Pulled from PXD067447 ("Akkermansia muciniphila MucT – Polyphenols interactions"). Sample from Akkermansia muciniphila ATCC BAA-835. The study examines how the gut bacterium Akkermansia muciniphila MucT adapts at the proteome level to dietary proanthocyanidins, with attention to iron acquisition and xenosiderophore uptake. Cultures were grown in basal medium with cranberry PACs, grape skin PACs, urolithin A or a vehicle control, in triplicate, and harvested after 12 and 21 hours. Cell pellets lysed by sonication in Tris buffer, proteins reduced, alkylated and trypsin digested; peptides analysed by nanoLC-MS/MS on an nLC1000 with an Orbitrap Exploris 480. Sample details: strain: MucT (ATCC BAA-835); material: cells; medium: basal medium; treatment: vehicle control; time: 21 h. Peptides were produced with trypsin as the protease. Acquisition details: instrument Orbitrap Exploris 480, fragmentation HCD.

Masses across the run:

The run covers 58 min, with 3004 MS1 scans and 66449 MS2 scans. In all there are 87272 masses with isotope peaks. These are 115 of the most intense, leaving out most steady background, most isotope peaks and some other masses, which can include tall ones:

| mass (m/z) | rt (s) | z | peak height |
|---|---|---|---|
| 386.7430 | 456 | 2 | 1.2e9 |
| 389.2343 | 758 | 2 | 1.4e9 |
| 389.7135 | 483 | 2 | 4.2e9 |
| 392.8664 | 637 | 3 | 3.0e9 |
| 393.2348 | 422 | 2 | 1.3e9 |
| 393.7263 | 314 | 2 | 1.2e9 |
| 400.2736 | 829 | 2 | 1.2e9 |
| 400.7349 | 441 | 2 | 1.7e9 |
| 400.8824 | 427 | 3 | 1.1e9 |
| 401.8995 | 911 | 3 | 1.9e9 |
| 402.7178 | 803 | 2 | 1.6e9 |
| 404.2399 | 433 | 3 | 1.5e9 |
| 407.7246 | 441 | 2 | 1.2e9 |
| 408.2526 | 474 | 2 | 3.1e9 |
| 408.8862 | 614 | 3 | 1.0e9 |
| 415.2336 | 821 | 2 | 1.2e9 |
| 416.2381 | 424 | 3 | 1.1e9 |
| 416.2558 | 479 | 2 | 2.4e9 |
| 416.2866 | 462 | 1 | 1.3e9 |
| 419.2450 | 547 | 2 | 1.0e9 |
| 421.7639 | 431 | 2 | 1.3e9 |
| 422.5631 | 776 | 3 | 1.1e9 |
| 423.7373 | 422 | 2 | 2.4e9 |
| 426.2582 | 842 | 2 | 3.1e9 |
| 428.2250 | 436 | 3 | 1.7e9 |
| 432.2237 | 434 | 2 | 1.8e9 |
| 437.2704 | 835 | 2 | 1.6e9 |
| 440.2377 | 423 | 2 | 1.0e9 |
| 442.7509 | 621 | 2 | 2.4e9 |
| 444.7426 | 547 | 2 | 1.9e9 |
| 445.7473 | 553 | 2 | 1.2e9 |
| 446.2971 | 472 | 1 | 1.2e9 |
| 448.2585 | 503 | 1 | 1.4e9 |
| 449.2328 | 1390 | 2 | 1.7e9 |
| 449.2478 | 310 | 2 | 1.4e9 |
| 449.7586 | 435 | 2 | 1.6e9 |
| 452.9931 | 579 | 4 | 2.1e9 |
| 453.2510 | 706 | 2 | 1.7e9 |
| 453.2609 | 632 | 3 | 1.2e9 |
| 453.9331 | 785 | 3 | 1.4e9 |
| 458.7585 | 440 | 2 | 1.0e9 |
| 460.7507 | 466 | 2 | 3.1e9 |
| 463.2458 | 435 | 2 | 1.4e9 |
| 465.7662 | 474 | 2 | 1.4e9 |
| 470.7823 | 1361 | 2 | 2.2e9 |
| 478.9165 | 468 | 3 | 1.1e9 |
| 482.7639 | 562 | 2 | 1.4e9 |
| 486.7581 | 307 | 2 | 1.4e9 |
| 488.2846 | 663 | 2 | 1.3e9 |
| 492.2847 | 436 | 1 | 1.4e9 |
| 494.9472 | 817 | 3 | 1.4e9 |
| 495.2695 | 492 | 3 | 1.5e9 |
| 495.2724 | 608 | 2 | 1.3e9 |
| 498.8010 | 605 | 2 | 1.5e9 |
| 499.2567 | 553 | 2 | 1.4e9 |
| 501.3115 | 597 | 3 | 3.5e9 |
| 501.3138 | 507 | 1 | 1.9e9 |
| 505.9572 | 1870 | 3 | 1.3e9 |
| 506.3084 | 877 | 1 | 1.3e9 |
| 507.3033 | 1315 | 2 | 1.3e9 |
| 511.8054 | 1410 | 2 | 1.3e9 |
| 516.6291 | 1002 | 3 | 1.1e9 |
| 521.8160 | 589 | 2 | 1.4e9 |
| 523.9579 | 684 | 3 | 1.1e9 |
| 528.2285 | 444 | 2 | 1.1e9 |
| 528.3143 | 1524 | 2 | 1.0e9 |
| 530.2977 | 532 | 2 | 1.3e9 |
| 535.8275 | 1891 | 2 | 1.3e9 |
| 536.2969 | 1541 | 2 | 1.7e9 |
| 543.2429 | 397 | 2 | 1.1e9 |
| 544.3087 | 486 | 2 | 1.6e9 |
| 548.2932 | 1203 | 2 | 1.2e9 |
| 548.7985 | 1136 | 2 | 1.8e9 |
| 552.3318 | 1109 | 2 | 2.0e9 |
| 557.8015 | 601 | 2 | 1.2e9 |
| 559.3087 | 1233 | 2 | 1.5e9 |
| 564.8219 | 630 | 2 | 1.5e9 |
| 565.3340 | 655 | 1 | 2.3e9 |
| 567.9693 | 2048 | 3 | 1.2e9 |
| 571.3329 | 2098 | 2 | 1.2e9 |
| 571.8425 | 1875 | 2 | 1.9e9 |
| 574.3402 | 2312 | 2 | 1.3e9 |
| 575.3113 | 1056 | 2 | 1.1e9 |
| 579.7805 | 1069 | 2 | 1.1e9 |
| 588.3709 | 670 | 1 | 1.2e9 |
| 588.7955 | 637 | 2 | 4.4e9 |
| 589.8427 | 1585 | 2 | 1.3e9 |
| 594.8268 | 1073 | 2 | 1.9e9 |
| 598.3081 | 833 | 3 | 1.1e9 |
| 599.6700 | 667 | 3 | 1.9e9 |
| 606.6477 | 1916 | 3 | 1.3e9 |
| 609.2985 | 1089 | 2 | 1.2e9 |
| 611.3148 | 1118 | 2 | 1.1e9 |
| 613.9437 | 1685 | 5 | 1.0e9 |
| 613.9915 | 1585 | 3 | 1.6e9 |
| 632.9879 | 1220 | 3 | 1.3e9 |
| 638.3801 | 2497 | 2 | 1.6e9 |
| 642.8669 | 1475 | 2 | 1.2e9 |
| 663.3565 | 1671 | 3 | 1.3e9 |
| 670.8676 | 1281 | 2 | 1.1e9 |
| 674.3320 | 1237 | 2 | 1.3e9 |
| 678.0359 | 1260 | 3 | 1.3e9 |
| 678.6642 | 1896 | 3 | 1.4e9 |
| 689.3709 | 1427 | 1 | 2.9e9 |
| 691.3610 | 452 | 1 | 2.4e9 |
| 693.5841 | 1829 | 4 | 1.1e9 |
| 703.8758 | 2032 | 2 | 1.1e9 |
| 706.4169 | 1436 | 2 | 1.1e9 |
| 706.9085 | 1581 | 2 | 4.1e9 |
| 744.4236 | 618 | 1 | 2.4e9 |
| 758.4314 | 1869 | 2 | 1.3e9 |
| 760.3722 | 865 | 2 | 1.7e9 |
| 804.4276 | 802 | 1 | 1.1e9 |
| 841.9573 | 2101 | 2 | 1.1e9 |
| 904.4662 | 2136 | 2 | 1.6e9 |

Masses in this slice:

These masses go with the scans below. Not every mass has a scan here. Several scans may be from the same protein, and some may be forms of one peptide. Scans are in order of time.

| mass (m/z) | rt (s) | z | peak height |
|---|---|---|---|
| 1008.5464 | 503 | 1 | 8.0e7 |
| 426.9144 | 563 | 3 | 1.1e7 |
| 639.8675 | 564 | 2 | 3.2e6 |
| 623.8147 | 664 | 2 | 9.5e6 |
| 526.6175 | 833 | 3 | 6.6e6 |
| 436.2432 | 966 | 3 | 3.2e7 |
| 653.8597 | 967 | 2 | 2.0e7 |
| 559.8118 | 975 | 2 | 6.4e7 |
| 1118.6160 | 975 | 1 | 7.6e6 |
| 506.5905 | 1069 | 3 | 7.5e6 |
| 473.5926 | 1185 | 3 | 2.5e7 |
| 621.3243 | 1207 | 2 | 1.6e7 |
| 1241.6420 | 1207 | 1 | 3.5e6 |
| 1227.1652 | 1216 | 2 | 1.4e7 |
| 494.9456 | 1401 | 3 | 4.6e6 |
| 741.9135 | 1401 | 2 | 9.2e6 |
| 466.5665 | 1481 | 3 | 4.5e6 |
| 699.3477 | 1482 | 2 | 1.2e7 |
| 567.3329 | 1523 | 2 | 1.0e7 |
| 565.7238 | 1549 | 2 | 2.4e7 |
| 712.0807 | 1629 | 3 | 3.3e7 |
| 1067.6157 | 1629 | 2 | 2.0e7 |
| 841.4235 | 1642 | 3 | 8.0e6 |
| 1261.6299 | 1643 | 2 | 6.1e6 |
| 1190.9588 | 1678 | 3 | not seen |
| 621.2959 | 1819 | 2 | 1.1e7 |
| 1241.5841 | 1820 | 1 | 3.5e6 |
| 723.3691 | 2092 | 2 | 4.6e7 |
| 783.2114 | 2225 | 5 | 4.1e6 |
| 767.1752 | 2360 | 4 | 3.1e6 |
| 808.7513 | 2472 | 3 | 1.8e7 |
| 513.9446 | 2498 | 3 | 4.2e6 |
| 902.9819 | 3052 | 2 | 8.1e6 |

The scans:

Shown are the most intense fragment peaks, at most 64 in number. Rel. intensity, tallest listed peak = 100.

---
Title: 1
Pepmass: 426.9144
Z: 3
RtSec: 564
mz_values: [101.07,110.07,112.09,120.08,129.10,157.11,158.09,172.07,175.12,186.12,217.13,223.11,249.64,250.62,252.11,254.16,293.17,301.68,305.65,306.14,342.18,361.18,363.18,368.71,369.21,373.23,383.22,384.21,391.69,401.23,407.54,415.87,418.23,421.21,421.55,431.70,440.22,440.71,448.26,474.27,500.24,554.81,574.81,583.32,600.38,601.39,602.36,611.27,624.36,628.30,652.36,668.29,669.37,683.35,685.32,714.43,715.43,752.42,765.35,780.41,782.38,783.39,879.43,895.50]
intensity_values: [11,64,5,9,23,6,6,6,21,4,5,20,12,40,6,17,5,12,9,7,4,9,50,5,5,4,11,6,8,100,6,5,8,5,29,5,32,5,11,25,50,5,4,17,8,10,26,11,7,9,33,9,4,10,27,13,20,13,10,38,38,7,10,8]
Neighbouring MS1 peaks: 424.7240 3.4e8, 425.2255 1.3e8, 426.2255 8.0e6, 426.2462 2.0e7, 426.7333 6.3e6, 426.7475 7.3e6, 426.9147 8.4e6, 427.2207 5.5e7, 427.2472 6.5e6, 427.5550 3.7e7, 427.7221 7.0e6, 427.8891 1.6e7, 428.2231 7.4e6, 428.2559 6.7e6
Possible peptides:
- IGNVIVNHKER (90%)
Ions assigned:
m/z 110.07: imm. H
m/z 112.09: imm. R-NH3
m/z 157.11: y1-H2O
m/z 158.09: y1-NH3
m/z 175.12: y1
m/z 342.18: y5 2+
m/z 448.26: y7 2+
m/z 554.81: y9 2+
m/z 574.81: y10-NH3 2+
m/z 583.32: y10 2+
m/z 683.35: y5
m/z 895.50: y7
Likely co-fragmented peptide: RPFPPGQHGMR (3+, m/z 427.22): b2 254.16, y3 363.18, b3 401.23, y4 500.24, y6 685.32, b7 780.41

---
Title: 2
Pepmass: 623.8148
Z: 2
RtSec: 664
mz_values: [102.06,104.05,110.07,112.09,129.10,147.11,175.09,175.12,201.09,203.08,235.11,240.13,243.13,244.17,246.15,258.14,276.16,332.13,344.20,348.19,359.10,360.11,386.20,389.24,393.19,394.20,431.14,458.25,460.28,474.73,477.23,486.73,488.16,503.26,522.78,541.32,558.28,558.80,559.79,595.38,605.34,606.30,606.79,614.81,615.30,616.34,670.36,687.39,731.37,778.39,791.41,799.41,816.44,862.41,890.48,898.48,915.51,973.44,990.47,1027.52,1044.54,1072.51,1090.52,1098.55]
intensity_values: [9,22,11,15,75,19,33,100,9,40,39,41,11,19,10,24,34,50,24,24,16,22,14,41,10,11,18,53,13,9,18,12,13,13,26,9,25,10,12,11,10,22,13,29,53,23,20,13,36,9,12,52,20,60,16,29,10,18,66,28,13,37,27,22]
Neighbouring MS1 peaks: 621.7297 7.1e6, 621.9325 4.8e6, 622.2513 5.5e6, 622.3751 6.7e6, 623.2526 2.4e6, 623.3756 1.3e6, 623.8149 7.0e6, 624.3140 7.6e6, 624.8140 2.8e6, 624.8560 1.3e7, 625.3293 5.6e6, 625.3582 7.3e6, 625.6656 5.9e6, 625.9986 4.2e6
Possible peptides:
- MAEVEEQVRR (99%)
Ions assigned:
m/z 102.06: imm. E
m/z 104.05: imm. M
m/z 112.09: imm. R-NH3
m/z 175.09: a2
m/z 175.12: y1
m/z 201.09: int(AE)
m/z 203.08: b2
m/z 332.13: b3
m/z 344.20: y5 2+
m/z 458.25: y7 2+
m/z 522.78: y8 2+
m/z 541.32: y4-NH3
m/z 614.81: prec-H2O 2+
m/z 615.30: prec-NH3 2+
m/z 670.36: y5-NH3
m/z 687.39: y5
m/z 799.41: y6-NH3
m/z 816.44: y6
m/z 898.48: y7-NH3
m/z 1027.52: y8-NH3
m/z 1044.54: y8
m/z 1072.51: b9
m/z 1098.55: y9-NH3

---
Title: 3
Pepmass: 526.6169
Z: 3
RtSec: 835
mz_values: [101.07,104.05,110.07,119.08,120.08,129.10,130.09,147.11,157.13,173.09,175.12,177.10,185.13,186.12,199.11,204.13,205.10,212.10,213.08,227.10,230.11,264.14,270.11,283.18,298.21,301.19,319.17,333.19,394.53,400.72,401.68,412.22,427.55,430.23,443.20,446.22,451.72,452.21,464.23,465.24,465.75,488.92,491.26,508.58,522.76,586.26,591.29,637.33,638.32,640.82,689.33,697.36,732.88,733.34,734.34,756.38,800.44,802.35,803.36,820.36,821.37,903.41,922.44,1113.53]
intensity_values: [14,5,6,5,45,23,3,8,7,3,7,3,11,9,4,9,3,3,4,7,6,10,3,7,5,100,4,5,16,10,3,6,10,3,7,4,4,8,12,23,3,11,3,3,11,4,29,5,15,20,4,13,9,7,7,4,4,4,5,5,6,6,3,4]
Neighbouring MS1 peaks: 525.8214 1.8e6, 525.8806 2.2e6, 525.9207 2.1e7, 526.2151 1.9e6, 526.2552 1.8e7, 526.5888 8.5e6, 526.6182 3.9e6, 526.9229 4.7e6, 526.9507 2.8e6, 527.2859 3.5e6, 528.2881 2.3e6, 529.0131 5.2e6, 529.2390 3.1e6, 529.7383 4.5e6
Possible peptides:
- IAIVHDEPGVTRDR (99%)
Ions assigned:
m/z 110.07: imm. H
m/z 157.13: a2
m/z 175.12: y1
m/z 185.13: b2
m/z 298.21: b3
m/z 400.72: y7 2+
m/z 427.55: y11 3+
m/z 465.24: y8 2+
m/z 488.92: y13 3+
m/z 522.76: y9 2+
m/z 591.29: y10 2+
m/z 640.82: y11 2+
m/z 697.36: y12 2+
m/z 732.88: y13 2+
m/z 800.44: y7
Likely co-fragmented peptide: FGKMPDGSTQPEPGK (3+, m/z 525.92): y1 147.11, y2 204.13, b2 205.10, y3 301.19, b3 333.19, y4 430.23, b4 464.23, y7 756.38, b8 820.36

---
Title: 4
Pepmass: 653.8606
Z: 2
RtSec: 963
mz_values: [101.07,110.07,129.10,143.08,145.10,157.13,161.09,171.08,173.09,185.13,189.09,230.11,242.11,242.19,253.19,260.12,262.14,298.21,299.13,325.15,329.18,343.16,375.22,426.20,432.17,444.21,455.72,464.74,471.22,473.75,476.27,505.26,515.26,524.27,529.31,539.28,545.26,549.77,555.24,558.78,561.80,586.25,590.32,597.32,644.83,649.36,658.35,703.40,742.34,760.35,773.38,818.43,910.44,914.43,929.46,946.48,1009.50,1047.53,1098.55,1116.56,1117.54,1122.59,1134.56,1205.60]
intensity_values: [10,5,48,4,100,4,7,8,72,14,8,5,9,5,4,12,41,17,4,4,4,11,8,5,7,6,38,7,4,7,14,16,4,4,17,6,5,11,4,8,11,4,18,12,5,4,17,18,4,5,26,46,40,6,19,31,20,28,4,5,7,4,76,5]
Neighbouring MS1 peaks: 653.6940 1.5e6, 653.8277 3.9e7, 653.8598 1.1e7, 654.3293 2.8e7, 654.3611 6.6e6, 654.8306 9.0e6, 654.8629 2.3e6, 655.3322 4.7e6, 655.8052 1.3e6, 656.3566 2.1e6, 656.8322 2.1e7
Relative to scan 3, the neutral mass is about 271.12 Da lighter. Shared peaks include that scan's b2 and b3. Moved by the same mass, divided by the ion's charge: that scan's y7 to 529.31 (y5 here), y10 2+ to 455.72 (y8 2+ here), y11 2+ to 505.26 (y9 2+ here), y12 2+ to 561.80 (y10 2+ here), y13 2+ to 597.32 (y11 2+ here).
Possible peptides:
- IAIVHDEPGVTR (99%)
Ions assigned:
m/z 110.07: imm. H
m/z 157.13: a2
m/z 185.13: b2
m/z 298.21: b3
m/z 455.72: y8 2+
m/z 505.26: y9 2+
m/z 529.31: y5
m/z 561.80: y10 2+
m/z 597.32: y11 2+
m/z 658.35: y6
m/z 773.38: y7
m/z 910.44: y8
m/z 1009.50: y9
m/z 1122.59: y10
Likely co-fragmented peptide: TASTQDLNTLKD (2+, m/z 653.83): b2 173.09, b3 260.12, y2 262.14, y3 375.22, y4 476.27, y5 590.32, y6 703.40, y7 818.43, y8 946.48, y9 1047.53, y10 1134.56, y11 1205.60

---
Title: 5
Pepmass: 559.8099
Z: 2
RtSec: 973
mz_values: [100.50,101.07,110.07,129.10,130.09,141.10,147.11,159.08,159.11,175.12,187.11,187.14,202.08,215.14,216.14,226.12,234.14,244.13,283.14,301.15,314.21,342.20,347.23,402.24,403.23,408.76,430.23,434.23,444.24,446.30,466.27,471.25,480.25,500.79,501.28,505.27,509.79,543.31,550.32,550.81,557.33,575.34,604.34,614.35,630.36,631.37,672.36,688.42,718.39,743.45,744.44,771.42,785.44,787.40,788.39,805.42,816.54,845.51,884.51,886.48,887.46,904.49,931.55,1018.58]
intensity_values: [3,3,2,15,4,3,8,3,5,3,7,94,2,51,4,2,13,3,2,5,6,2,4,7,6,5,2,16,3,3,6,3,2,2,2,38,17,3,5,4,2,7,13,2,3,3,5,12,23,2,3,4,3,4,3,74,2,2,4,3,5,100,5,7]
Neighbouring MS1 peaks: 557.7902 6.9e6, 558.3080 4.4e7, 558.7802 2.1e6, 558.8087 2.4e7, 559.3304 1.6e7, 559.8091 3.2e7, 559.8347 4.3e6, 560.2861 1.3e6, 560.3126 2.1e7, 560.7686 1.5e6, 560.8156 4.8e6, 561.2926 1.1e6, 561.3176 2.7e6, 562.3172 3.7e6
Possible peptides:
- TIVSNVAGTTR (99%)
Ions assigned:
m/z 159.08: int(GT)
m/z 175.12: y1
m/z 187.14: a2
m/z 202.08: int(SN)
m/z 215.14: b2
m/z 283.14: int(VSN-H2O)
m/z 301.15: int(VSN)
m/z 314.21: b3
m/z 434.23: y4
m/z 505.27: y5
m/z 550.81: prec-H2O 2+
m/z 604.34: y6
m/z 614.35: b6
m/z 718.39: y7
m/z 787.40: y8-H2O
m/z 788.39: y8-NH3
m/z 805.42: y8
m/z 886.48: y9-H2O
m/z 887.46: y9-NH3
m/z 904.49: y9
Likely co-fragmented peptide: VSDKIEVLSK (2+, m/z 559.33): y1 147.11, b2 187.11, y2 234.14, y3 347.23, b4 430.23, y4 446.30, b5 543.31, y5 575.34, b6 672.36, y6 688.42, b7 771.42, b8 884.51, y8 931.55

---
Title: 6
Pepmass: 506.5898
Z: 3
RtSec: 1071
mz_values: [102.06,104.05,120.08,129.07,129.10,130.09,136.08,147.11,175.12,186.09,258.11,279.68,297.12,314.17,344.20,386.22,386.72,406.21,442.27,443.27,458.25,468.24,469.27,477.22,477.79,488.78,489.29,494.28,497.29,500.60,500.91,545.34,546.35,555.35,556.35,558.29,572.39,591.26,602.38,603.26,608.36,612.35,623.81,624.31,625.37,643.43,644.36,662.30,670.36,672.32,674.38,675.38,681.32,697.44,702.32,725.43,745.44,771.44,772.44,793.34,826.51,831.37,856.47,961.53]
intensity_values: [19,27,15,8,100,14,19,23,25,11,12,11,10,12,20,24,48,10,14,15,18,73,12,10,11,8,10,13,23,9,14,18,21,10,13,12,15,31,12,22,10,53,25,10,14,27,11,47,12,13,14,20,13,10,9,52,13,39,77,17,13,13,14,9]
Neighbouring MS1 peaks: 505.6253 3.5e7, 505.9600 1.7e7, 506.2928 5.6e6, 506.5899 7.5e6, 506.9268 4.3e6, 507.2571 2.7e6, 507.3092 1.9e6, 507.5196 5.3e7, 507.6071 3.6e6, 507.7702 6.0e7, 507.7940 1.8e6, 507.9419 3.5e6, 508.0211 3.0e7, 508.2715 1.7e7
Relative to scan 2, the neutral mass is about 271.13 Da heavier. The peaks in common include scan 2's y1, y5 2+ and y7 2+. Moved by the same mass: that scan's b3 to 603.26 (b5 here).
Possible peptides:
- DRMAEVEEQVRR (99%)
Ions assigned:
m/z 102.06: imm. E
m/z 104.05: imm. M
m/z 175.12: y1
m/z 279.68: y4 2+
m/z 344.20: y5 2+
m/z 458.25: y7 2+
m/z 468.24: y11 3+
m/z 500.91: prec-NH3 3+
m/z 558.29: y9 2+
m/z 603.26: b5
m/z 623.81: y10 2+
m/z 670.36: y5-NH3
m/z 672.32: b11 2+
m/z 702.32: b6
m/z 831.37: b7
Likely co-fragmented peptide: KLEALSTPELREK (3+, m/z 505.29): y1 147.11, y4 545.34, b5 555.35, y5 674.38, y6 771.44

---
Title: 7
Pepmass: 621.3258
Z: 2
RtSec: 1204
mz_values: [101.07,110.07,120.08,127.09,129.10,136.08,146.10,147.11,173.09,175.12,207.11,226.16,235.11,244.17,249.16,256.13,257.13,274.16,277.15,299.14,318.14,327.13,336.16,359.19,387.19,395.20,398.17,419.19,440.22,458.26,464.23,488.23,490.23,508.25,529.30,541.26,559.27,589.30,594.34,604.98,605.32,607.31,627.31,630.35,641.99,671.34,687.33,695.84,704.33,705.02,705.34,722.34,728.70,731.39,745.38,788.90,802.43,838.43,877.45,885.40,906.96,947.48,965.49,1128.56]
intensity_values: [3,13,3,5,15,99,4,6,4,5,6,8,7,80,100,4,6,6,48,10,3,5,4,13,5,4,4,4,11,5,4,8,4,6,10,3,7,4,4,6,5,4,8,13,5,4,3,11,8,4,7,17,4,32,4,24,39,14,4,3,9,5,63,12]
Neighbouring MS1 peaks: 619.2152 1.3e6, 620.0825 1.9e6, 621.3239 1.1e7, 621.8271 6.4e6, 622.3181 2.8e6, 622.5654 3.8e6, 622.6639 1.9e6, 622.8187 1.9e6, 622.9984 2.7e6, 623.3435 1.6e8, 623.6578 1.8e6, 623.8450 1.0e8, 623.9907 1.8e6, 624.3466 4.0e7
Possible peptides:
- IYYATTAVDPK (99%)
Ions assigned:
m/z 129.10: y1-H2O
m/z 136.08: imm. Y
m/z 147.11: y1
m/z 173.09: int(AT)
m/z 207.11: int(YA-CO)
m/z 226.16: y2-H2O
m/z 235.11: int(YA)
m/z 244.17: y2
m/z 249.16: a2
m/z 277.15: b2
m/z 318.14: int(YAT-H2O)
m/z 336.16: int(YAT)
m/z 359.19: y3
m/z 387.19: int(TAVD)
m/z 398.17: int(YYA)
m/z 440.22: b3
m/z 458.26: y4
m/z 529.30: y5
m/z 630.35: y6
m/z 731.39: y7
m/z 802.43: y8
m/z 947.48: y9-H2O
m/z 965.49: y9
m/z 1128.56: y10

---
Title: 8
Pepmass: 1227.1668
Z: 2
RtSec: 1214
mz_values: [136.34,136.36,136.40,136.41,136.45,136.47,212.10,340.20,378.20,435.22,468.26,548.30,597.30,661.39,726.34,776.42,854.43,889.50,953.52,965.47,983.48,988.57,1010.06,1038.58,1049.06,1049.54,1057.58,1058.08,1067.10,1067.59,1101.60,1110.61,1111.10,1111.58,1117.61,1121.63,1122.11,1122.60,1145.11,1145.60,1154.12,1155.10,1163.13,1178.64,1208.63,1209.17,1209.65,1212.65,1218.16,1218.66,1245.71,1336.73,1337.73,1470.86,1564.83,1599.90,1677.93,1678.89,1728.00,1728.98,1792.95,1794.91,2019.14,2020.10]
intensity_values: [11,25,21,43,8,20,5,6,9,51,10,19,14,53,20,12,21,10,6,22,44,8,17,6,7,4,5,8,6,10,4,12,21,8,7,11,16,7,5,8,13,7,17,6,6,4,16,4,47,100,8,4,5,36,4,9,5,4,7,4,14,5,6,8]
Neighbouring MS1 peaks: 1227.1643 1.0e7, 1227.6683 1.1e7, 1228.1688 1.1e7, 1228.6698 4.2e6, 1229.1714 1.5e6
Possible peptides: not identified

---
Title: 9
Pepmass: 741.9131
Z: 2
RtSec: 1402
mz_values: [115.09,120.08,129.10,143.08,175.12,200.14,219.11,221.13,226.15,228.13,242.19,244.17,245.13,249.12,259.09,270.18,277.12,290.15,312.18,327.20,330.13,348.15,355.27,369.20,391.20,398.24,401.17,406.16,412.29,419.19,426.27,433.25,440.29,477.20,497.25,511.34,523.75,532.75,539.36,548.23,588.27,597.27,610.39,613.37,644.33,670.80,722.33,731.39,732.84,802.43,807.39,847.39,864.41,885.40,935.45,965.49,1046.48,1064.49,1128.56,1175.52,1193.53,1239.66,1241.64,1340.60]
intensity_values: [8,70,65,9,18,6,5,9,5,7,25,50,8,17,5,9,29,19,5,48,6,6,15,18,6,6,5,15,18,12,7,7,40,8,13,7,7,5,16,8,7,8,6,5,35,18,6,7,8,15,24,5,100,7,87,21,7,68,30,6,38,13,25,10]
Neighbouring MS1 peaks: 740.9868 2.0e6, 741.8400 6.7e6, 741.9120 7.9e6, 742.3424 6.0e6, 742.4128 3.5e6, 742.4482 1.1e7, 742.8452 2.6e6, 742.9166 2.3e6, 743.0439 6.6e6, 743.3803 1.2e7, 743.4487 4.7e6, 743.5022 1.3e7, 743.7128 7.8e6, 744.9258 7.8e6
Against scan 7, the neutral mass is about 241.17 Da heavier. Shared peaks include scan 7's y2, y7, y8, y9 and y10.
Possible peptides:
- LKIYYATTAVDPK (99%)
Ions assigned:
m/z 129.10: y1-H2O
m/z 226.15: y2-H2O
m/z 242.19: b2
m/z 244.17: y2
m/z 355.27: b3
m/z 731.39: y7
m/z 802.43: y8
m/z 965.49: y9
m/z 1128.56: y10
m/z 1239.66: b11
m/z 1241.64: y11
Likely co-fragmented peptide: AAFEEAGYFQGHR (2+, m/z 741.84): b2 143.08, y1 175.12, b3 290.15, y2 312.18, y3 369.20, b4 419.19, b5 548.23, y5 644.33, y6 807.39, y7 864.41, y8 935.45, y9 1064.49, y10 1193.53, y11 1340.60

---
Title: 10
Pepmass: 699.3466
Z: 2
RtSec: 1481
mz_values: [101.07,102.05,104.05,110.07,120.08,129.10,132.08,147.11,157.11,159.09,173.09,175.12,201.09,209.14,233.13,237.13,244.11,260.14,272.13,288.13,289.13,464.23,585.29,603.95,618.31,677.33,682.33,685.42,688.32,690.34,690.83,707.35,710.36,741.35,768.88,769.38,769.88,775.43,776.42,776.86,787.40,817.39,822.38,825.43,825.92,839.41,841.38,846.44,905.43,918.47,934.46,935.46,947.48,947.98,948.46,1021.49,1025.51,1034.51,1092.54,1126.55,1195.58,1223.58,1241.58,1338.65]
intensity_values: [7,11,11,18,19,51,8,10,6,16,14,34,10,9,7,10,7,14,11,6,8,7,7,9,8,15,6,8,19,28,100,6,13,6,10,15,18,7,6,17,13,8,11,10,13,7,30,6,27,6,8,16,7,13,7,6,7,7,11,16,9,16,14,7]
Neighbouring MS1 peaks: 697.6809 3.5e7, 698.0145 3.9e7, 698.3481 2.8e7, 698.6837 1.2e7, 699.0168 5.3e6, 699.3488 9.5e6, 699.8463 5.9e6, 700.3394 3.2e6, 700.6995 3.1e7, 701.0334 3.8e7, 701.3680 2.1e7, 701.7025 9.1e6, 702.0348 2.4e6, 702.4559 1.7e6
Possible peptides:
- RDTSVEVFSAMR (99%)
Ions assigned:
m/z 102.05: imm. E
m/z 104.05: imm. M
m/z 120.08: imm. F
m/z 157.11: y1-H2O
m/z 175.12: y1
m/z 272.13: b2
m/z 289.13: y2-NH3
m/z 464.23: y4
m/z 688.32: b6
m/z 690.34: prec-H2O 2+
m/z 690.83: prec-NH3 2+
m/z 710.36: y6
m/z 769.38: b7-H2O
m/z 787.40: b7
m/z 822.38: y7-NH3
m/z 839.41: y7
m/z 934.46: b8
m/z 1021.49: b9
m/z 1025.51: y9
m/z 1092.54: b10
m/z 1126.55: y10
m/z 1195.58: a11
m/z 1223.58: b11
m/z 1241.58: y11

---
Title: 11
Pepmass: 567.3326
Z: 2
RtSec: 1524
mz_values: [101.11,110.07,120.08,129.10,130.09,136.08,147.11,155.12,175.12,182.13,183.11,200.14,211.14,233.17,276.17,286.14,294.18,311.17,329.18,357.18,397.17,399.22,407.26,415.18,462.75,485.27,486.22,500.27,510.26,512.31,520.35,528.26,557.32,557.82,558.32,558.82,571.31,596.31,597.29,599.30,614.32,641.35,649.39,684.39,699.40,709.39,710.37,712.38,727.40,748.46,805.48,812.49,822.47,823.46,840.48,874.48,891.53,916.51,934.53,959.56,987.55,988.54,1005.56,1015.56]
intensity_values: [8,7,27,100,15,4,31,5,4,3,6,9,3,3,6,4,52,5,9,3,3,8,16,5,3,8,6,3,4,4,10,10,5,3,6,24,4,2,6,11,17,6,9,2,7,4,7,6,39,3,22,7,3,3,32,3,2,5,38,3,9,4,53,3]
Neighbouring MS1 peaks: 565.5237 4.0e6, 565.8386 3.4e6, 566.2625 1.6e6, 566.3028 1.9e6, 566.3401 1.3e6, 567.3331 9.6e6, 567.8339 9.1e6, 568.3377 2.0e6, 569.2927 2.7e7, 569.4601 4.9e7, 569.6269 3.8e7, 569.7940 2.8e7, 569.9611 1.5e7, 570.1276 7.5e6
Possible peptides:
- KAEGVEIIFK (99%)
Ions assigned:
m/z 101.11: a1
m/z 120.08: imm. F
m/z 129.10: y1-H2O
m/z 130.09: y1-NH3
m/z 147.11: y1
m/z 182.13: b2-H2O
m/z 183.11: b2-NH3
m/z 200.14: b2
m/z 276.17: y2-H2O
m/z 286.14: int(EGV)
m/z 294.18: y2
m/z 311.17: b3-H2O
m/z 329.18: b3
m/z 357.18: int(AEGV)
m/z 399.22: int(GVEI)
m/z 407.26: y3
m/z 415.18: int(EGVE)
m/z 485.27: b5
m/z 520.35: y4
m/z 558.82: prec-NH3 2+
m/z 596.31: b6-H2O
m/z 597.29: b6-NH3
m/z 614.32: b6
m/z 649.39: y5
m/z 699.40: a7
m/z 709.39: b7-H2O
m/z 710.37: b7-NH3
m/z 727.40: b7
m/z 748.46: y6
m/z 805.48: y7
m/z 822.47: b8-H2O
m/z 823.46: b8-NH3
m/z 840.48: b8
m/z 916.51: y8-H2O
m/z 934.53: y8
m/z 987.55: b9
m/z 1005.56: y9

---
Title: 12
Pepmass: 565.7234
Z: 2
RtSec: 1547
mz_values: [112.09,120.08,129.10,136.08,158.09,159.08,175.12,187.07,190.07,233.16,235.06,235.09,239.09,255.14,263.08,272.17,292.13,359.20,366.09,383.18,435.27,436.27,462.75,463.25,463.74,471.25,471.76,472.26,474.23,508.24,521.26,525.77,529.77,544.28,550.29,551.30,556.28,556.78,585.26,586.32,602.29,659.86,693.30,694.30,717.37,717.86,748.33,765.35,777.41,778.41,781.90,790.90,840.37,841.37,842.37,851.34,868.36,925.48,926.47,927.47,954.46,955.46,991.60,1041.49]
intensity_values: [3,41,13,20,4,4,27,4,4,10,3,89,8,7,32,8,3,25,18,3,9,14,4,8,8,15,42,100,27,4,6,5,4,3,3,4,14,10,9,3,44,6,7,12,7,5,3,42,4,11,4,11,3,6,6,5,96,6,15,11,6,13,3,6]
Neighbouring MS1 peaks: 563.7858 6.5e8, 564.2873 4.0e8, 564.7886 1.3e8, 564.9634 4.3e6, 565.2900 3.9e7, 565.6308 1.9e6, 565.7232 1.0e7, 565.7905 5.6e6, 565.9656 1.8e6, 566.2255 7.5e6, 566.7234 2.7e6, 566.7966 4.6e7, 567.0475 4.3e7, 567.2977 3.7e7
Possible peptides: none found

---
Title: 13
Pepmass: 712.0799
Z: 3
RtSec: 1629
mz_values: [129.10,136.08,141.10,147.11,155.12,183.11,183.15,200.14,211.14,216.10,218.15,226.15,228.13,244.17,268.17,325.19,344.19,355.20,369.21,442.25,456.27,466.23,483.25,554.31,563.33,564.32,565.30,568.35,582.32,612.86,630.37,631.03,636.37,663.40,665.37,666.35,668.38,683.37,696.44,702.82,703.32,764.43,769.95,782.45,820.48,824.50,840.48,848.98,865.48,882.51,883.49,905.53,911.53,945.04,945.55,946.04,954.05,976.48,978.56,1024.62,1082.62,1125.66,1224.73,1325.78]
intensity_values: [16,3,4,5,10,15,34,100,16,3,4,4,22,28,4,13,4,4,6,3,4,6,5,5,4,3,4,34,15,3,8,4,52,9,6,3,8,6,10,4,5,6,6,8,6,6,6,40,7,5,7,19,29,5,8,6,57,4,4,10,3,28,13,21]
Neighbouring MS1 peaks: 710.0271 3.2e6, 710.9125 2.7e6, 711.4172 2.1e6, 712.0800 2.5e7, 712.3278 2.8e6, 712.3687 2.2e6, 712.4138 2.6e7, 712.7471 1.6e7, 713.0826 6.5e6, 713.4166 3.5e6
Possible peptides:
- NLPLGTNVTVTISQKPVQPK (99%)
Ions assigned:
m/z 129.10: y1-H2O
m/z 147.11: y1
m/z 183.15: int(LP-CO)
m/z 200.14: a2
m/z 211.14: int(LP)
m/z 216.10: int(TN)
m/z 226.15: y2-H2O
m/z 228.13: b2
m/z 244.17: y2
m/z 268.17: int(PLG)
m/z 325.19: b3
m/z 344.19: int(SQK)
m/z 355.20: y3-NH3
m/z 369.21: int(PLGT)
m/z 456.27: y8 2+
m/z 483.25: int(PLGTN)
m/z 563.33: y10 2+
m/z 568.35: y5
m/z 582.32: int(PLGTNV)
m/z 612.86: y11 2+
m/z 636.37: y18 3+
m/z 663.40: y12 2+
m/z 696.44: y6
m/z 769.95: y14 2+
m/z 820.48: y15 2+
m/z 824.50: y7
m/z 840.48: y16-NH3 2+
m/z 848.98: y16 2+
m/z 905.53: y17 2+
m/z 911.53: y8
m/z 945.04: y18-H2O 2+
m/z 945.55: y18-NH3 2+
m/z 946.04: b18 2+
m/z 954.05: y18 2+
m/z 1024.62: y9
m/z 1125.66: y10
m/z 1224.73: y11
m/z 1325.78: y12

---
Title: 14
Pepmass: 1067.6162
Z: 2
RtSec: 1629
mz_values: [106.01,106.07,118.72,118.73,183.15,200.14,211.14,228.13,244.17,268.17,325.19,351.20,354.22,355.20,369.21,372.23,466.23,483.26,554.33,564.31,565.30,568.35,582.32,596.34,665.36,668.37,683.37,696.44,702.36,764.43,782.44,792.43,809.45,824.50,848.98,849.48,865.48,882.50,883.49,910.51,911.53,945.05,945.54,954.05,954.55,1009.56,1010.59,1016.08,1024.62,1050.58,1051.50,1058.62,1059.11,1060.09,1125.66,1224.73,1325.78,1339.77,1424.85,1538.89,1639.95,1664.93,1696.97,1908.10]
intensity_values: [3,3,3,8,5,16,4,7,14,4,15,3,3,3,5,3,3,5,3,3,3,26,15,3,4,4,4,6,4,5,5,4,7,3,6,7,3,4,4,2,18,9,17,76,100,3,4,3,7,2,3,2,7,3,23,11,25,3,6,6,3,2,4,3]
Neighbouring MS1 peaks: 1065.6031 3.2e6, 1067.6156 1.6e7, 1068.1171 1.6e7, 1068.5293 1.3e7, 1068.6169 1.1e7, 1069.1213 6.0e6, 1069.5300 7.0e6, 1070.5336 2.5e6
The same neutral mass as scan 13, at another charge and at about the same time. The peaks in common include that scan's y7, y8, y9, y10, y11, y12, y16 2+ and y18 2+.
Possible peptides:
- NLPLGTNVTVTISQKPVQPK (99%)
Ions assigned:
m/z 183.15: int(LP-CO)
m/z 200.14: a2
m/z 211.14: int(LP)
m/z 228.13: b2
m/z 244.17: y2
m/z 268.17: int(PLG)
m/z 325.19: b3
m/z 354.22: y3-H2O
m/z 355.20: y3-NH3
m/z 369.21: int(PLGT)
m/z 483.26: int(PLGTN)
m/z 554.33: y10-H2O 2+
m/z 568.35: y5
m/z 582.32: int(PLGTNV)
m/z 596.34: b6
m/z 696.44: y6
m/z 792.43: b8-NH3
m/z 809.45: b8
m/z 824.50: y7
m/z 848.98: y16 2+
m/z 849.48: y16 2+ 13C
m/z 911.53: y8
m/z 945.05: y18-H2O 2+
m/z 945.54: y18-NH3 2+
m/z 954.05: y18 2+
m/z 954.55: y18 2+ 13C
m/z 1009.56: b10
m/z 1010.59: y19 2+
m/z 1024.62: y9
m/z 1058.62: prec-H2O 2+
m/z 1125.66: y10
m/z 1224.73: y11
m/z 1325.78: y12
m/z 1424.85: y13
m/z 1538.89: y14
m/z 1639.95: y15
m/z 1696.97: y16

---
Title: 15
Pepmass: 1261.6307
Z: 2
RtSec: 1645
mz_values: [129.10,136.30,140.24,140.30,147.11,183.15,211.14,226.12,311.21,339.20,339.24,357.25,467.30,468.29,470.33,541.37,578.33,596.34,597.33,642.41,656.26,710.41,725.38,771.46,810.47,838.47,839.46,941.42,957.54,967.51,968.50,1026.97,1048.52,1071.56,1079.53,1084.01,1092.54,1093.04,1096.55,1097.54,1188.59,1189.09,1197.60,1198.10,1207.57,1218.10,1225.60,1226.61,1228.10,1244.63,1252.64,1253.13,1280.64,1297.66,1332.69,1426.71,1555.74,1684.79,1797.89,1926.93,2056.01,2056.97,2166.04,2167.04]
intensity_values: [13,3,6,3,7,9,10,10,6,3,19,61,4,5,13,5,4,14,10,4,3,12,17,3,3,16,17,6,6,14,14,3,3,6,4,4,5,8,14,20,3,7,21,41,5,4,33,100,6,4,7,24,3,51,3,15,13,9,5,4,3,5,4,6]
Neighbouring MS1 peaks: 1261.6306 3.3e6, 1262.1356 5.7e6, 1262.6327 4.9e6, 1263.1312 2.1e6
Possible peptides:
- GAPLKEELEEEPENGEETALPIK (99%)
Ions assigned:
m/z 129.10: y1-H2O
m/z 147.11: y1
m/z 183.15: int(PL-CO)
m/z 211.14: int(PL)
m/z 226.12: b3
m/z 311.21: a4
m/z 339.20: b4
m/z 357.25: y3
m/z 467.30: b5
m/z 470.33: y4
m/z 541.37: y5
m/z 578.33: b6-H2O
m/z 596.34: b6
m/z 642.41: y6
m/z 710.41: int(PLKEEL)
m/z 725.38: b7
m/z 771.46: y7
m/z 810.47: a8
m/z 838.47: b8
m/z 957.54: y9
m/z 967.51: b9
m/z 1026.97: b19 2+
m/z 1071.56: y10
m/z 1079.53: b10-NH3
m/z 1084.01: y19-NH3 2+
m/z 1092.54: y19 2+
m/z 1093.04: y19 2+ 13C
m/z 1096.55: b10
m/z 1188.59: b22 2+
m/z 1189.09: y21-NH3 2+
m/z 1197.60: y21 2+
m/z 1198.10: y21 2+ 13C
m/z 1207.57: b11-H2O
m/z 1225.60: b11
m/z 1252.64: prec-H2O 2+
m/z 1253.13: prec-NH3 2+
m/z 1280.64: y12-NH3
m/z 1297.66: y12
m/z 1426.71: y13
m/z 1555.74: y14
m/z 1684.79: y15
m/z 1797.89: y16
m/z 1926.93: y17
m/z 2167.04: y19-NH3

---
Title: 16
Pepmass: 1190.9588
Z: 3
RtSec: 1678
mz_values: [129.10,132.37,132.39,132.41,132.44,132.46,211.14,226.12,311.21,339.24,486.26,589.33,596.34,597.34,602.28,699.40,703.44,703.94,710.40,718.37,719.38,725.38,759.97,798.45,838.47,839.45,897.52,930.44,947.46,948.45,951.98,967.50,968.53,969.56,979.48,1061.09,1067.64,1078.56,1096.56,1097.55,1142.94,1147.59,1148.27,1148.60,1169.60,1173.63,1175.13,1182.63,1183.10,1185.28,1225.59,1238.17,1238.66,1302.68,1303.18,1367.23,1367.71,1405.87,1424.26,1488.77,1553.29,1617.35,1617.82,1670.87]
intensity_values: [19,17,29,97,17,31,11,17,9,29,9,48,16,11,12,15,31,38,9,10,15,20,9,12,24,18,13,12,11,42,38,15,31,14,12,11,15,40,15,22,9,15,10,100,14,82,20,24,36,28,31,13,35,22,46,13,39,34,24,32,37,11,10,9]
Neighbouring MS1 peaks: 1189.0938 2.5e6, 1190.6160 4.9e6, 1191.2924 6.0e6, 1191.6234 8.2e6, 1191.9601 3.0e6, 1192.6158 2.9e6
Against scan 15, this peptide measures about 1048.61 Da heavier. The peaks in common include that scan's b3, b6, b7, b8, b9, b10 and b11. Shifted by that mass: that scan's y3 to 1405.87 (y14 here).
Possible peptides:
- GAPLKEELEEEPENGEETALPIKVAVVGRPNAGK (90%)
Ions assigned:
m/z 129.10: y1-H2O
m/z 226.12: b3
m/z 486.26: y5
m/z 596.34: b6
m/z 699.40: y7
m/z 703.44: y14 2+
m/z 703.94: y14 2+ 13C
m/z 710.40: int(PLKEEL)
m/z 725.38: b7
m/z 759.97: y15 2+
m/z 798.45: y8
m/z 838.47: b8
m/z 897.52: y9
m/z 967.50: b9
m/z 1067.64: y11
m/z 1078.56: b10-H2O
m/z 1096.56: b10
m/z 1148.27: y32 3+
m/z 1173.63: y23 2+
m/z 1185.28: prec-NH3 3+
m/z 1225.59: b11
m/z 1238.17: y24 2+
m/z 1238.66: y24 2+ 13C
m/z 1302.68: y25 2+
m/z 1303.18: y25 2+ 13C
m/z 1367.23: y26 2+
m/z 1405.87: y14

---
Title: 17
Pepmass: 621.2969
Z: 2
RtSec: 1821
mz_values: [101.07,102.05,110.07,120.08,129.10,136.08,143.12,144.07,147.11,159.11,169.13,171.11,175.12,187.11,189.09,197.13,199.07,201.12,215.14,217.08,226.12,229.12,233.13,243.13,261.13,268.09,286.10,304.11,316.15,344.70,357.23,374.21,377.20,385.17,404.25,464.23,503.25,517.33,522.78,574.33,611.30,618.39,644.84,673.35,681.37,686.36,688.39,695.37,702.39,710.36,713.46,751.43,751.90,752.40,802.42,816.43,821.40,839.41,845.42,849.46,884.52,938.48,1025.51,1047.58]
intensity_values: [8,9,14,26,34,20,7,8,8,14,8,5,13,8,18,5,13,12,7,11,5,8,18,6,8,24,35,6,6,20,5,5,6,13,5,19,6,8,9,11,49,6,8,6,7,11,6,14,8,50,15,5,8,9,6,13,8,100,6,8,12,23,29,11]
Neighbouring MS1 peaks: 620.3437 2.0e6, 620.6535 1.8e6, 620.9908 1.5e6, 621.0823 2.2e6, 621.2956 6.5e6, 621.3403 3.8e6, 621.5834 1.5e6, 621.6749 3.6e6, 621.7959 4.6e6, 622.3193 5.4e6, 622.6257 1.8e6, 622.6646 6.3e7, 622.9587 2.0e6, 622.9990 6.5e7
Against scan 10, the neutral mass is about 156.10 Da lighter. Shared peaks include that scan's y1, y4, y6, y7 and y9.
Possible peptides:
- DTSVEVFSAMR (99%)
Ions assigned:
m/z 102.05: imm. E
m/z 120.08: imm. F
m/z 159.11: int(SV-CO)
m/z 175.12: y1
m/z 187.11: int(SV)
m/z 189.09: a2
m/z 199.07: b2-H2O
m/z 201.12: int(VE-CO)
m/z 217.08: b2
m/z 229.12: int(VE)
m/z 286.10: b3-H2O
m/z 304.11: b3
m/z 316.15: int(SVE)
m/z 377.20: y3
m/z 385.17: b4-H2O
m/z 464.23: y4
m/z 611.30: y5
m/z 710.36: y6
m/z 821.40: y7-H2O
m/z 839.41: y7
m/z 938.48: y8
m/z 1025.51: y9

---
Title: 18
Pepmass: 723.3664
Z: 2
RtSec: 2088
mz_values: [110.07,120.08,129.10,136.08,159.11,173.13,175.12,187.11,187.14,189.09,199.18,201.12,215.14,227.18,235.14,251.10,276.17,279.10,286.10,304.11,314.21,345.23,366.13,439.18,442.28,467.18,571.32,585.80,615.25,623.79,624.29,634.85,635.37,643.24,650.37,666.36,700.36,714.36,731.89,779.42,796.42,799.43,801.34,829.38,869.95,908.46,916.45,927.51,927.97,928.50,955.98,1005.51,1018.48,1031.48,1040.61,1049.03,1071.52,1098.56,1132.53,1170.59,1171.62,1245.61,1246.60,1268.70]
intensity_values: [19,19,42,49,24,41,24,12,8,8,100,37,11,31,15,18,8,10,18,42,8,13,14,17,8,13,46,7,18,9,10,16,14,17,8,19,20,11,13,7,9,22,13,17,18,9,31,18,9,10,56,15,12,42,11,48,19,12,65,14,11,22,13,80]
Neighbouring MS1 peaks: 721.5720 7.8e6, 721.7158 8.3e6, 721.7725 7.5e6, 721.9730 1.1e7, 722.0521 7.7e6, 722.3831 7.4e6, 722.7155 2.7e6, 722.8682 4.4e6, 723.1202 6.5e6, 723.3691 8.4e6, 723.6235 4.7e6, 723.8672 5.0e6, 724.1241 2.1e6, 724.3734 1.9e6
Possible peptides:
- SLLTDSYSQYLR (99%)
Ions assigned:
m/z 136.08: imm. Y
m/z 173.13: a2
m/z 175.12: y1
m/z 201.12: b2
m/z 286.10: int(TDS-H2O)
m/z 304.11: int(TDS)
m/z 314.21: b3
m/z 366.13: int(DSY)
m/z 467.18: int(TDSY)
m/z 666.36: y5
m/z 714.36: prec-H2O 2+
m/z 916.45: y7
m/z 1031.48: y8
m/z 1132.53: y9
m/z 1245.61: y10
Likely co-fragmented peptide: LITSDYVSVGDFEGHPMLKVEPEGLR (4+, m/z 722.87): b2 227.18, y3 345.23, y5 571.32, y6 700.36, y7 799.43, y9 1040.61, y11 1268.70

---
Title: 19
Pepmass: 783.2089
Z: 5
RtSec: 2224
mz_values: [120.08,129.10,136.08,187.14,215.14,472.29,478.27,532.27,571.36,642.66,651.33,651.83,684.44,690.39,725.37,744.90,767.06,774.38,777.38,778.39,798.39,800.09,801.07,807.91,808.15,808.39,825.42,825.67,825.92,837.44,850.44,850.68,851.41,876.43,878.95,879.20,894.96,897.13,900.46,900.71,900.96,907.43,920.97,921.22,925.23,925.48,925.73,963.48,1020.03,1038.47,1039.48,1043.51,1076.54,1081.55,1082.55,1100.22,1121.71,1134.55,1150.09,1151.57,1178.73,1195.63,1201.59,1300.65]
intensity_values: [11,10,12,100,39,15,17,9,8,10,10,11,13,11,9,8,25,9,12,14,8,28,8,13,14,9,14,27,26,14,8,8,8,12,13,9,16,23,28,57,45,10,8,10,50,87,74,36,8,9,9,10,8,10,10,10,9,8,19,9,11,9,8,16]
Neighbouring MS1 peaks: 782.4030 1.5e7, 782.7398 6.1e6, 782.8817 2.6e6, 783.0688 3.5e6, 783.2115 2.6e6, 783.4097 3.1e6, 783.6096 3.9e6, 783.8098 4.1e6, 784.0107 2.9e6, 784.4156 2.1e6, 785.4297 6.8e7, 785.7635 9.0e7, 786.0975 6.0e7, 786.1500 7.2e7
Possible peptides:
- TIVSNVAGTTRDAIDVPYLHDGQPYVLIDTAGMRPR (90%)
Ions assigned:
m/z 136.08: imm. Y
m/z 187.14: a2
m/z 215.14: b2
m/z 642.66: y17 3+
m/z 744.90: y13 2+
m/z 767.06: y20 3+
m/z 800.09: y21 3+
m/z 837.44: y15 2+
m/z 894.96: y16 2+
m/z 963.48: y17 2+
m/z 1020.03: y18 2+
m/z 1076.54: y29 3+
m/z 1100.22: y30 3+
m/z 1150.09: y20 2+
Likely co-fragmented peptide: SGDQGPLNIIVSPLR (2+, m/z 783.44): y4 472.29, y5 571.36, y6 684.44, y11 1178.73

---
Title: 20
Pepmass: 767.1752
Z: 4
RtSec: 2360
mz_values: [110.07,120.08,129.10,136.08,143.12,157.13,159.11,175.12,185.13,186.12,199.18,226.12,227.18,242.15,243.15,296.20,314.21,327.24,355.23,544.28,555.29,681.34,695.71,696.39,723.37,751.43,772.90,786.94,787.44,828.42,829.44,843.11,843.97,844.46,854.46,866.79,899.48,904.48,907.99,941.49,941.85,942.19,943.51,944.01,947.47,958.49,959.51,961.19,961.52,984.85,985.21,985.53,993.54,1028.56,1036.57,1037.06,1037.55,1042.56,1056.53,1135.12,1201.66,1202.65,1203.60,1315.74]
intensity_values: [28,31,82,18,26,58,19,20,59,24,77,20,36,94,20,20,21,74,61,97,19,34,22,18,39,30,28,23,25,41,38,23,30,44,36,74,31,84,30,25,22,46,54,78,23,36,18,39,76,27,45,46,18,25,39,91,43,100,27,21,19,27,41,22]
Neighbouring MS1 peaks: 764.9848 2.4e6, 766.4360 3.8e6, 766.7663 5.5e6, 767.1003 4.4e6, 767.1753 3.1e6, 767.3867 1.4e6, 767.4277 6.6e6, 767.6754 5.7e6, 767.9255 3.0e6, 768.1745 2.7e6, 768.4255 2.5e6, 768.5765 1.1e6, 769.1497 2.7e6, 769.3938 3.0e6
Possible peptides:
- IAGIIAEEGKPCIIIVNKFDLFHPNASR (99%)
Ions assigned:
m/z 110.07: imm. H
m/z 120.08: imm. F
m/z 157.13: a2
m/z 175.12: y1
m/z 185.13: b2
m/z 186.12: int(GK)
m/z 199.18: int(II-CO)
m/z 227.18: int(II)
m/z 242.15: b3
m/z 327.24: a4
m/z 355.23: b4
m/z 544.28: y5
m/z 681.34: y6
m/z 696.39: b14-NH3 2+
m/z 723.37: y12 2+
m/z 772.90: y13 2+
m/z 828.42: y7
m/z 829.44: y14 2+
m/z 843.11: y22 3+
m/z 854.46: b9
m/z 866.79: y23 3+
m/z 904.48: y24 3+
m/z 941.49: y8
m/z 942.19: y25 3+
m/z 961.19: y26 3+
m/z 961.52: y26 3+ 13C
m/z 984.85: y27 3+
m/z 985.53: y17-NH3 2+
m/z 1042.56: y18 2+
m/z 1056.53: y9
m/z 1135.12: y20 2+
m/z 1203.60: y10

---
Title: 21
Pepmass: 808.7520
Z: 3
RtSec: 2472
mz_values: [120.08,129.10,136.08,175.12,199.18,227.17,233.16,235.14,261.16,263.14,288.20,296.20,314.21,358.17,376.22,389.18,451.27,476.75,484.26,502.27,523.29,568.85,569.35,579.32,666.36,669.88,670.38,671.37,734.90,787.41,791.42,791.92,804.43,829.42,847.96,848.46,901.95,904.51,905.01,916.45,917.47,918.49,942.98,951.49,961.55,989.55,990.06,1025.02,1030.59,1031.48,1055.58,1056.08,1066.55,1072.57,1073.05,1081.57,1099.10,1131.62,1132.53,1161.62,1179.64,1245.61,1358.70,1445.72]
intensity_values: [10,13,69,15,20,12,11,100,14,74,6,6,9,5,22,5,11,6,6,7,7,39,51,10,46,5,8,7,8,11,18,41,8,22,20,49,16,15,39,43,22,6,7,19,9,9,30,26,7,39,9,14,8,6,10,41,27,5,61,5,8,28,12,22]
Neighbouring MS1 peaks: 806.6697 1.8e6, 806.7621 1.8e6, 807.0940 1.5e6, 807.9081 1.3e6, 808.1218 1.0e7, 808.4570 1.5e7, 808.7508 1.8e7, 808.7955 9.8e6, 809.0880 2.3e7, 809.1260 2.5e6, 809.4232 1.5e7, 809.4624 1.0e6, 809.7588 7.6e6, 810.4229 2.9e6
Compared with scan 18, the neutral mass is about 978.52 Da heavier. The peaks in common include scan 18's y1, y5, y7, y8, y9 and y10. Moved by the same mass: scan 18's b2 to 1179.64 (b10 here).
Possible peptides:
- YVLFVNDKSLLTDSYSQYLR (99%)
Ions assigned:
m/z 120.08: imm. F
m/z 136.08: imm. Y
m/z 175.12: y1
m/z 199.18: int(LL-CO)
m/z 227.17: int(LL)
m/z 233.16: int(LF-CO)
m/z 235.14: a2
m/z 261.16: int(LF)
m/z 263.14: b2
m/z 288.20: y2
m/z 296.20: int(SLL-H2O)
m/z 314.21: int(SLL)
m/z 358.17: int(NDK)
m/z 376.22: b3
m/z 451.27: y3
m/z 523.29: b4
m/z 579.32: y4
m/z 666.36: y5
m/z 787.41: y13 2+
m/z 829.42: y6
m/z 901.95: y15 2+
m/z 916.45: y7
m/z 951.49: y16 2+
m/z 1025.02: y17 2+
m/z 1031.48: y8
m/z 1066.55: b9
m/z 1073.05: y18-NH3 2+
m/z 1081.57: y18 2+
m/z 1132.53: y9
m/z 1161.62: b10-H2O
m/z 1179.64: b10
m/z 1245.61: y10
m/z 1358.70: y11
m/z 1445.72: y12

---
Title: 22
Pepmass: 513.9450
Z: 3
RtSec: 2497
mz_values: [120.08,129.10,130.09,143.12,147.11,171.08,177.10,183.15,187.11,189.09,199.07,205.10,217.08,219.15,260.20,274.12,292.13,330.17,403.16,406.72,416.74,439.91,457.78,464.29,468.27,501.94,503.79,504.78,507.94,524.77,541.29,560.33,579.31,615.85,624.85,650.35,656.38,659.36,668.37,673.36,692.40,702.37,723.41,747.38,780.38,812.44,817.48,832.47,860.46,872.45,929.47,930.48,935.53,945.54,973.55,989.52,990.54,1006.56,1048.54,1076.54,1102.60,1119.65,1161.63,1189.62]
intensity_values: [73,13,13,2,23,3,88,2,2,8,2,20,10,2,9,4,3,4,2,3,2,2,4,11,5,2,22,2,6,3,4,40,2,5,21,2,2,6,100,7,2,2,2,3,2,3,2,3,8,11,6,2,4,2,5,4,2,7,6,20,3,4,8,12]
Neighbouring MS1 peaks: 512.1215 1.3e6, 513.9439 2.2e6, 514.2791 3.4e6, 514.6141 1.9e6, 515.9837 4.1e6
Possible peptides:
- GFSELASRLDGFLK (99%)
Ions assigned:
m/z 120.08: imm. F
m/z 129.10: y1-H2O
m/z 130.09: y1-NH3
m/z 147.11: y1
m/z 177.10: a2
m/z 189.09: int(SE-CO)
m/z 199.07: int(SE-H2O)
m/z 205.10: b2
m/z 217.08: int(SE)
m/z 260.20: y2
m/z 274.12: b3-H2O
m/z 292.13: b3
m/z 330.17: int(SEL)
m/z 403.16: b4-H2O
m/z 464.29: y4
m/z 468.27: y8 2+
m/z 503.79: y9 2+
m/z 507.94: prec-H2O 3+
m/z 560.33: y10 2+
m/z 579.31: y5
m/z 615.85: y11-H2O 2+
m/z 624.85: y11 2+
m/z 659.36: y12-H2O 2+
m/z 668.37: y12 2+
m/z 692.40: y6
m/z 935.53: y8
m/z 1006.56: y9
m/z 1048.54: a10
m/z 1076.54: b10
m/z 1119.65: y10

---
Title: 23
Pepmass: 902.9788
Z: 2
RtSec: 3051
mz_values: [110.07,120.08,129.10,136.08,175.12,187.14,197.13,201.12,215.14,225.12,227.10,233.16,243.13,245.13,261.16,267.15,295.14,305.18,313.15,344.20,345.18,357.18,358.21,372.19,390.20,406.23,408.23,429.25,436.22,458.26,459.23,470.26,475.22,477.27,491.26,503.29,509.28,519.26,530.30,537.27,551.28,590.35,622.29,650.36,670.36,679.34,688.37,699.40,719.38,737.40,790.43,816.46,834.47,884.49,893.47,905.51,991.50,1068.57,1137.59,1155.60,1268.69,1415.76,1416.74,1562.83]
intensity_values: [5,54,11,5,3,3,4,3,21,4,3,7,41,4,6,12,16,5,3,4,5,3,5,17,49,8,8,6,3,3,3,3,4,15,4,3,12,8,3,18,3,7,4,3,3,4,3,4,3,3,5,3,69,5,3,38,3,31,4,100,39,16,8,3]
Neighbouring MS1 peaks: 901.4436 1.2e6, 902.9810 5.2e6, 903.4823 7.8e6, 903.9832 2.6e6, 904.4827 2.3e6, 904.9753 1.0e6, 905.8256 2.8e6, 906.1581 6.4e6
Possible peptides:
- ELFFISYAPFIATSAK (99%)
Ions assigned:
m/z 120.08: imm. F
m/z 129.10: y1-H2O
m/z 136.08: imm. Y
m/z 201.12: y2-NH3
m/z 215.14: a2
m/z 225.12: b2-H2O
m/z 233.16: int(LF-CO)
m/z 243.13: b2
m/z 245.13: int(PF)
m/z 261.16: int(LF)
m/z 267.15: int(FF-CO)
m/z 295.14: int(FF)
m/z 305.18: y3
m/z 358.21: int(PFI)
m/z 372.19: b3-H2O
m/z 390.20: b3
m/z 406.23: y4
m/z 408.23: int(LFF)
m/z 429.25: int(APFI)
m/z 477.27: y5
m/z 509.28: a4
m/z 519.26: b4-H2O
m/z 530.30: int(PFIAT)
m/z 537.27: b4
m/z 590.35: y6
m/z 650.36: b5
m/z 719.38: b6-H2O
m/z 816.46: y8-H2O
m/z 834.47: y8
m/z 905.51: y9
m/z 1068.57: y10
m/z 1137.59: y11-H2O
m/z 1155.60: y11
m/z 1268.69: y12
m/z 1415.76: y13
m/z 1562.83: y14

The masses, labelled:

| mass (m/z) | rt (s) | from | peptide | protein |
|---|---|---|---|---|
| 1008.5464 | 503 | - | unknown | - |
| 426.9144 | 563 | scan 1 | IGNVIVNHKER | Lipoprotein (B2UNZ2) |
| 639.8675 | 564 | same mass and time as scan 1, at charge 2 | IGNVIVNHKER | Lipoprotein (B2UNZ2) |
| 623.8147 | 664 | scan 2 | MAEVEEQVRR | der |
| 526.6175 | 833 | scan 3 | IAIVHDEPGVTRDR | der |
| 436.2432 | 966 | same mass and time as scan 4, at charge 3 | IAIVHDEPGVTR | der |
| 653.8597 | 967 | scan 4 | IAIVHDEPGVTR | der |
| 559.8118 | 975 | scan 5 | TIVSNVAGTTR | der |
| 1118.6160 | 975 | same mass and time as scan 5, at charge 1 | TIVSNVAGTTR | der |
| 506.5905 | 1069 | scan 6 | DRMAEVEEQVRR | der |
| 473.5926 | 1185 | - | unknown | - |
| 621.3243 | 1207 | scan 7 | IYYATTAVDPK | der |
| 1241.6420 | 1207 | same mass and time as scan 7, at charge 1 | IYYATTAVDPK | der |
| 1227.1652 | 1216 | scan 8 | unknown | - |
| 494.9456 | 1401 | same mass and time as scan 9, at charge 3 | LKIYYATTAVDPK | der |
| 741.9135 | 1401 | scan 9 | LKIYYATTAVDPK | der |
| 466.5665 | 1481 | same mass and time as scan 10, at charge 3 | RDTSVEVFSAMR | der |
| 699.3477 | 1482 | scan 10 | RDTSVEVFSAMR | der |
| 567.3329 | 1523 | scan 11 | KAEGVEIIFK | der |
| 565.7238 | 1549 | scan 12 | unknown | - |
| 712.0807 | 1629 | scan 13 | NLPLGTNVTVTISQKPVQPK | Lipoprotein (B2UNZ2) |
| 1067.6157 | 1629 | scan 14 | NLPLGTNVTVTISQKPVQPK | Lipoprotein (B2UNZ2) |
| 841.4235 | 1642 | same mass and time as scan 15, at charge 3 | GAPLKEELEEEPENGEETALPIK | der |
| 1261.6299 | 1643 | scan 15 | GAPLKEELEEEPENGEETALPIK | der |
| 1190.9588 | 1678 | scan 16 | GAPLKEELEEEPENGEETALPIKVAVVGRPNAGK | der |
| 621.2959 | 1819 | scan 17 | DTSVEVFSAMR | der |
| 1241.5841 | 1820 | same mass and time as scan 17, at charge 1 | DTSVEVFSAMR | der |
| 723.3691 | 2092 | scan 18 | SLLTDSYSQYLR | der |
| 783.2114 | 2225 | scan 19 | TIVSNVAGTTRDAIDVPYLHDGQPYVLIDTAGMRPR | der |
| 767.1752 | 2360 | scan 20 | IAGIIAEEGKPCIIIVNKFDLFHPNASR | der |
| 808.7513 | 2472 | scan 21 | YVLFVNDKSLLTDSYSQYLR | der |
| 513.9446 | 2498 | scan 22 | GFSELASRLDGFLK | der |
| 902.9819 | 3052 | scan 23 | ELFFISYAPFIATSAK | der |

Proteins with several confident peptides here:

- Scans 1, 13 and 14: 2 peptides of Lipoprotein (Amuc_0524, B2UNZ2). These scans cover residues 62-72 and 241-260 of its 261 residues.
- Scans 2, 3, 4, 5, 6, 7, 9, 10, 11, 15, 16, 17, 18, 19, 20, 21, 22 and 23: 18 peptides of GTPase Der (der, B2UMV5). These scans cover residues 29-42, 153-166, 169-202, 215-250, 253-264, 292-319, 321-358, 399-411 and 420-439 of its 464 residues.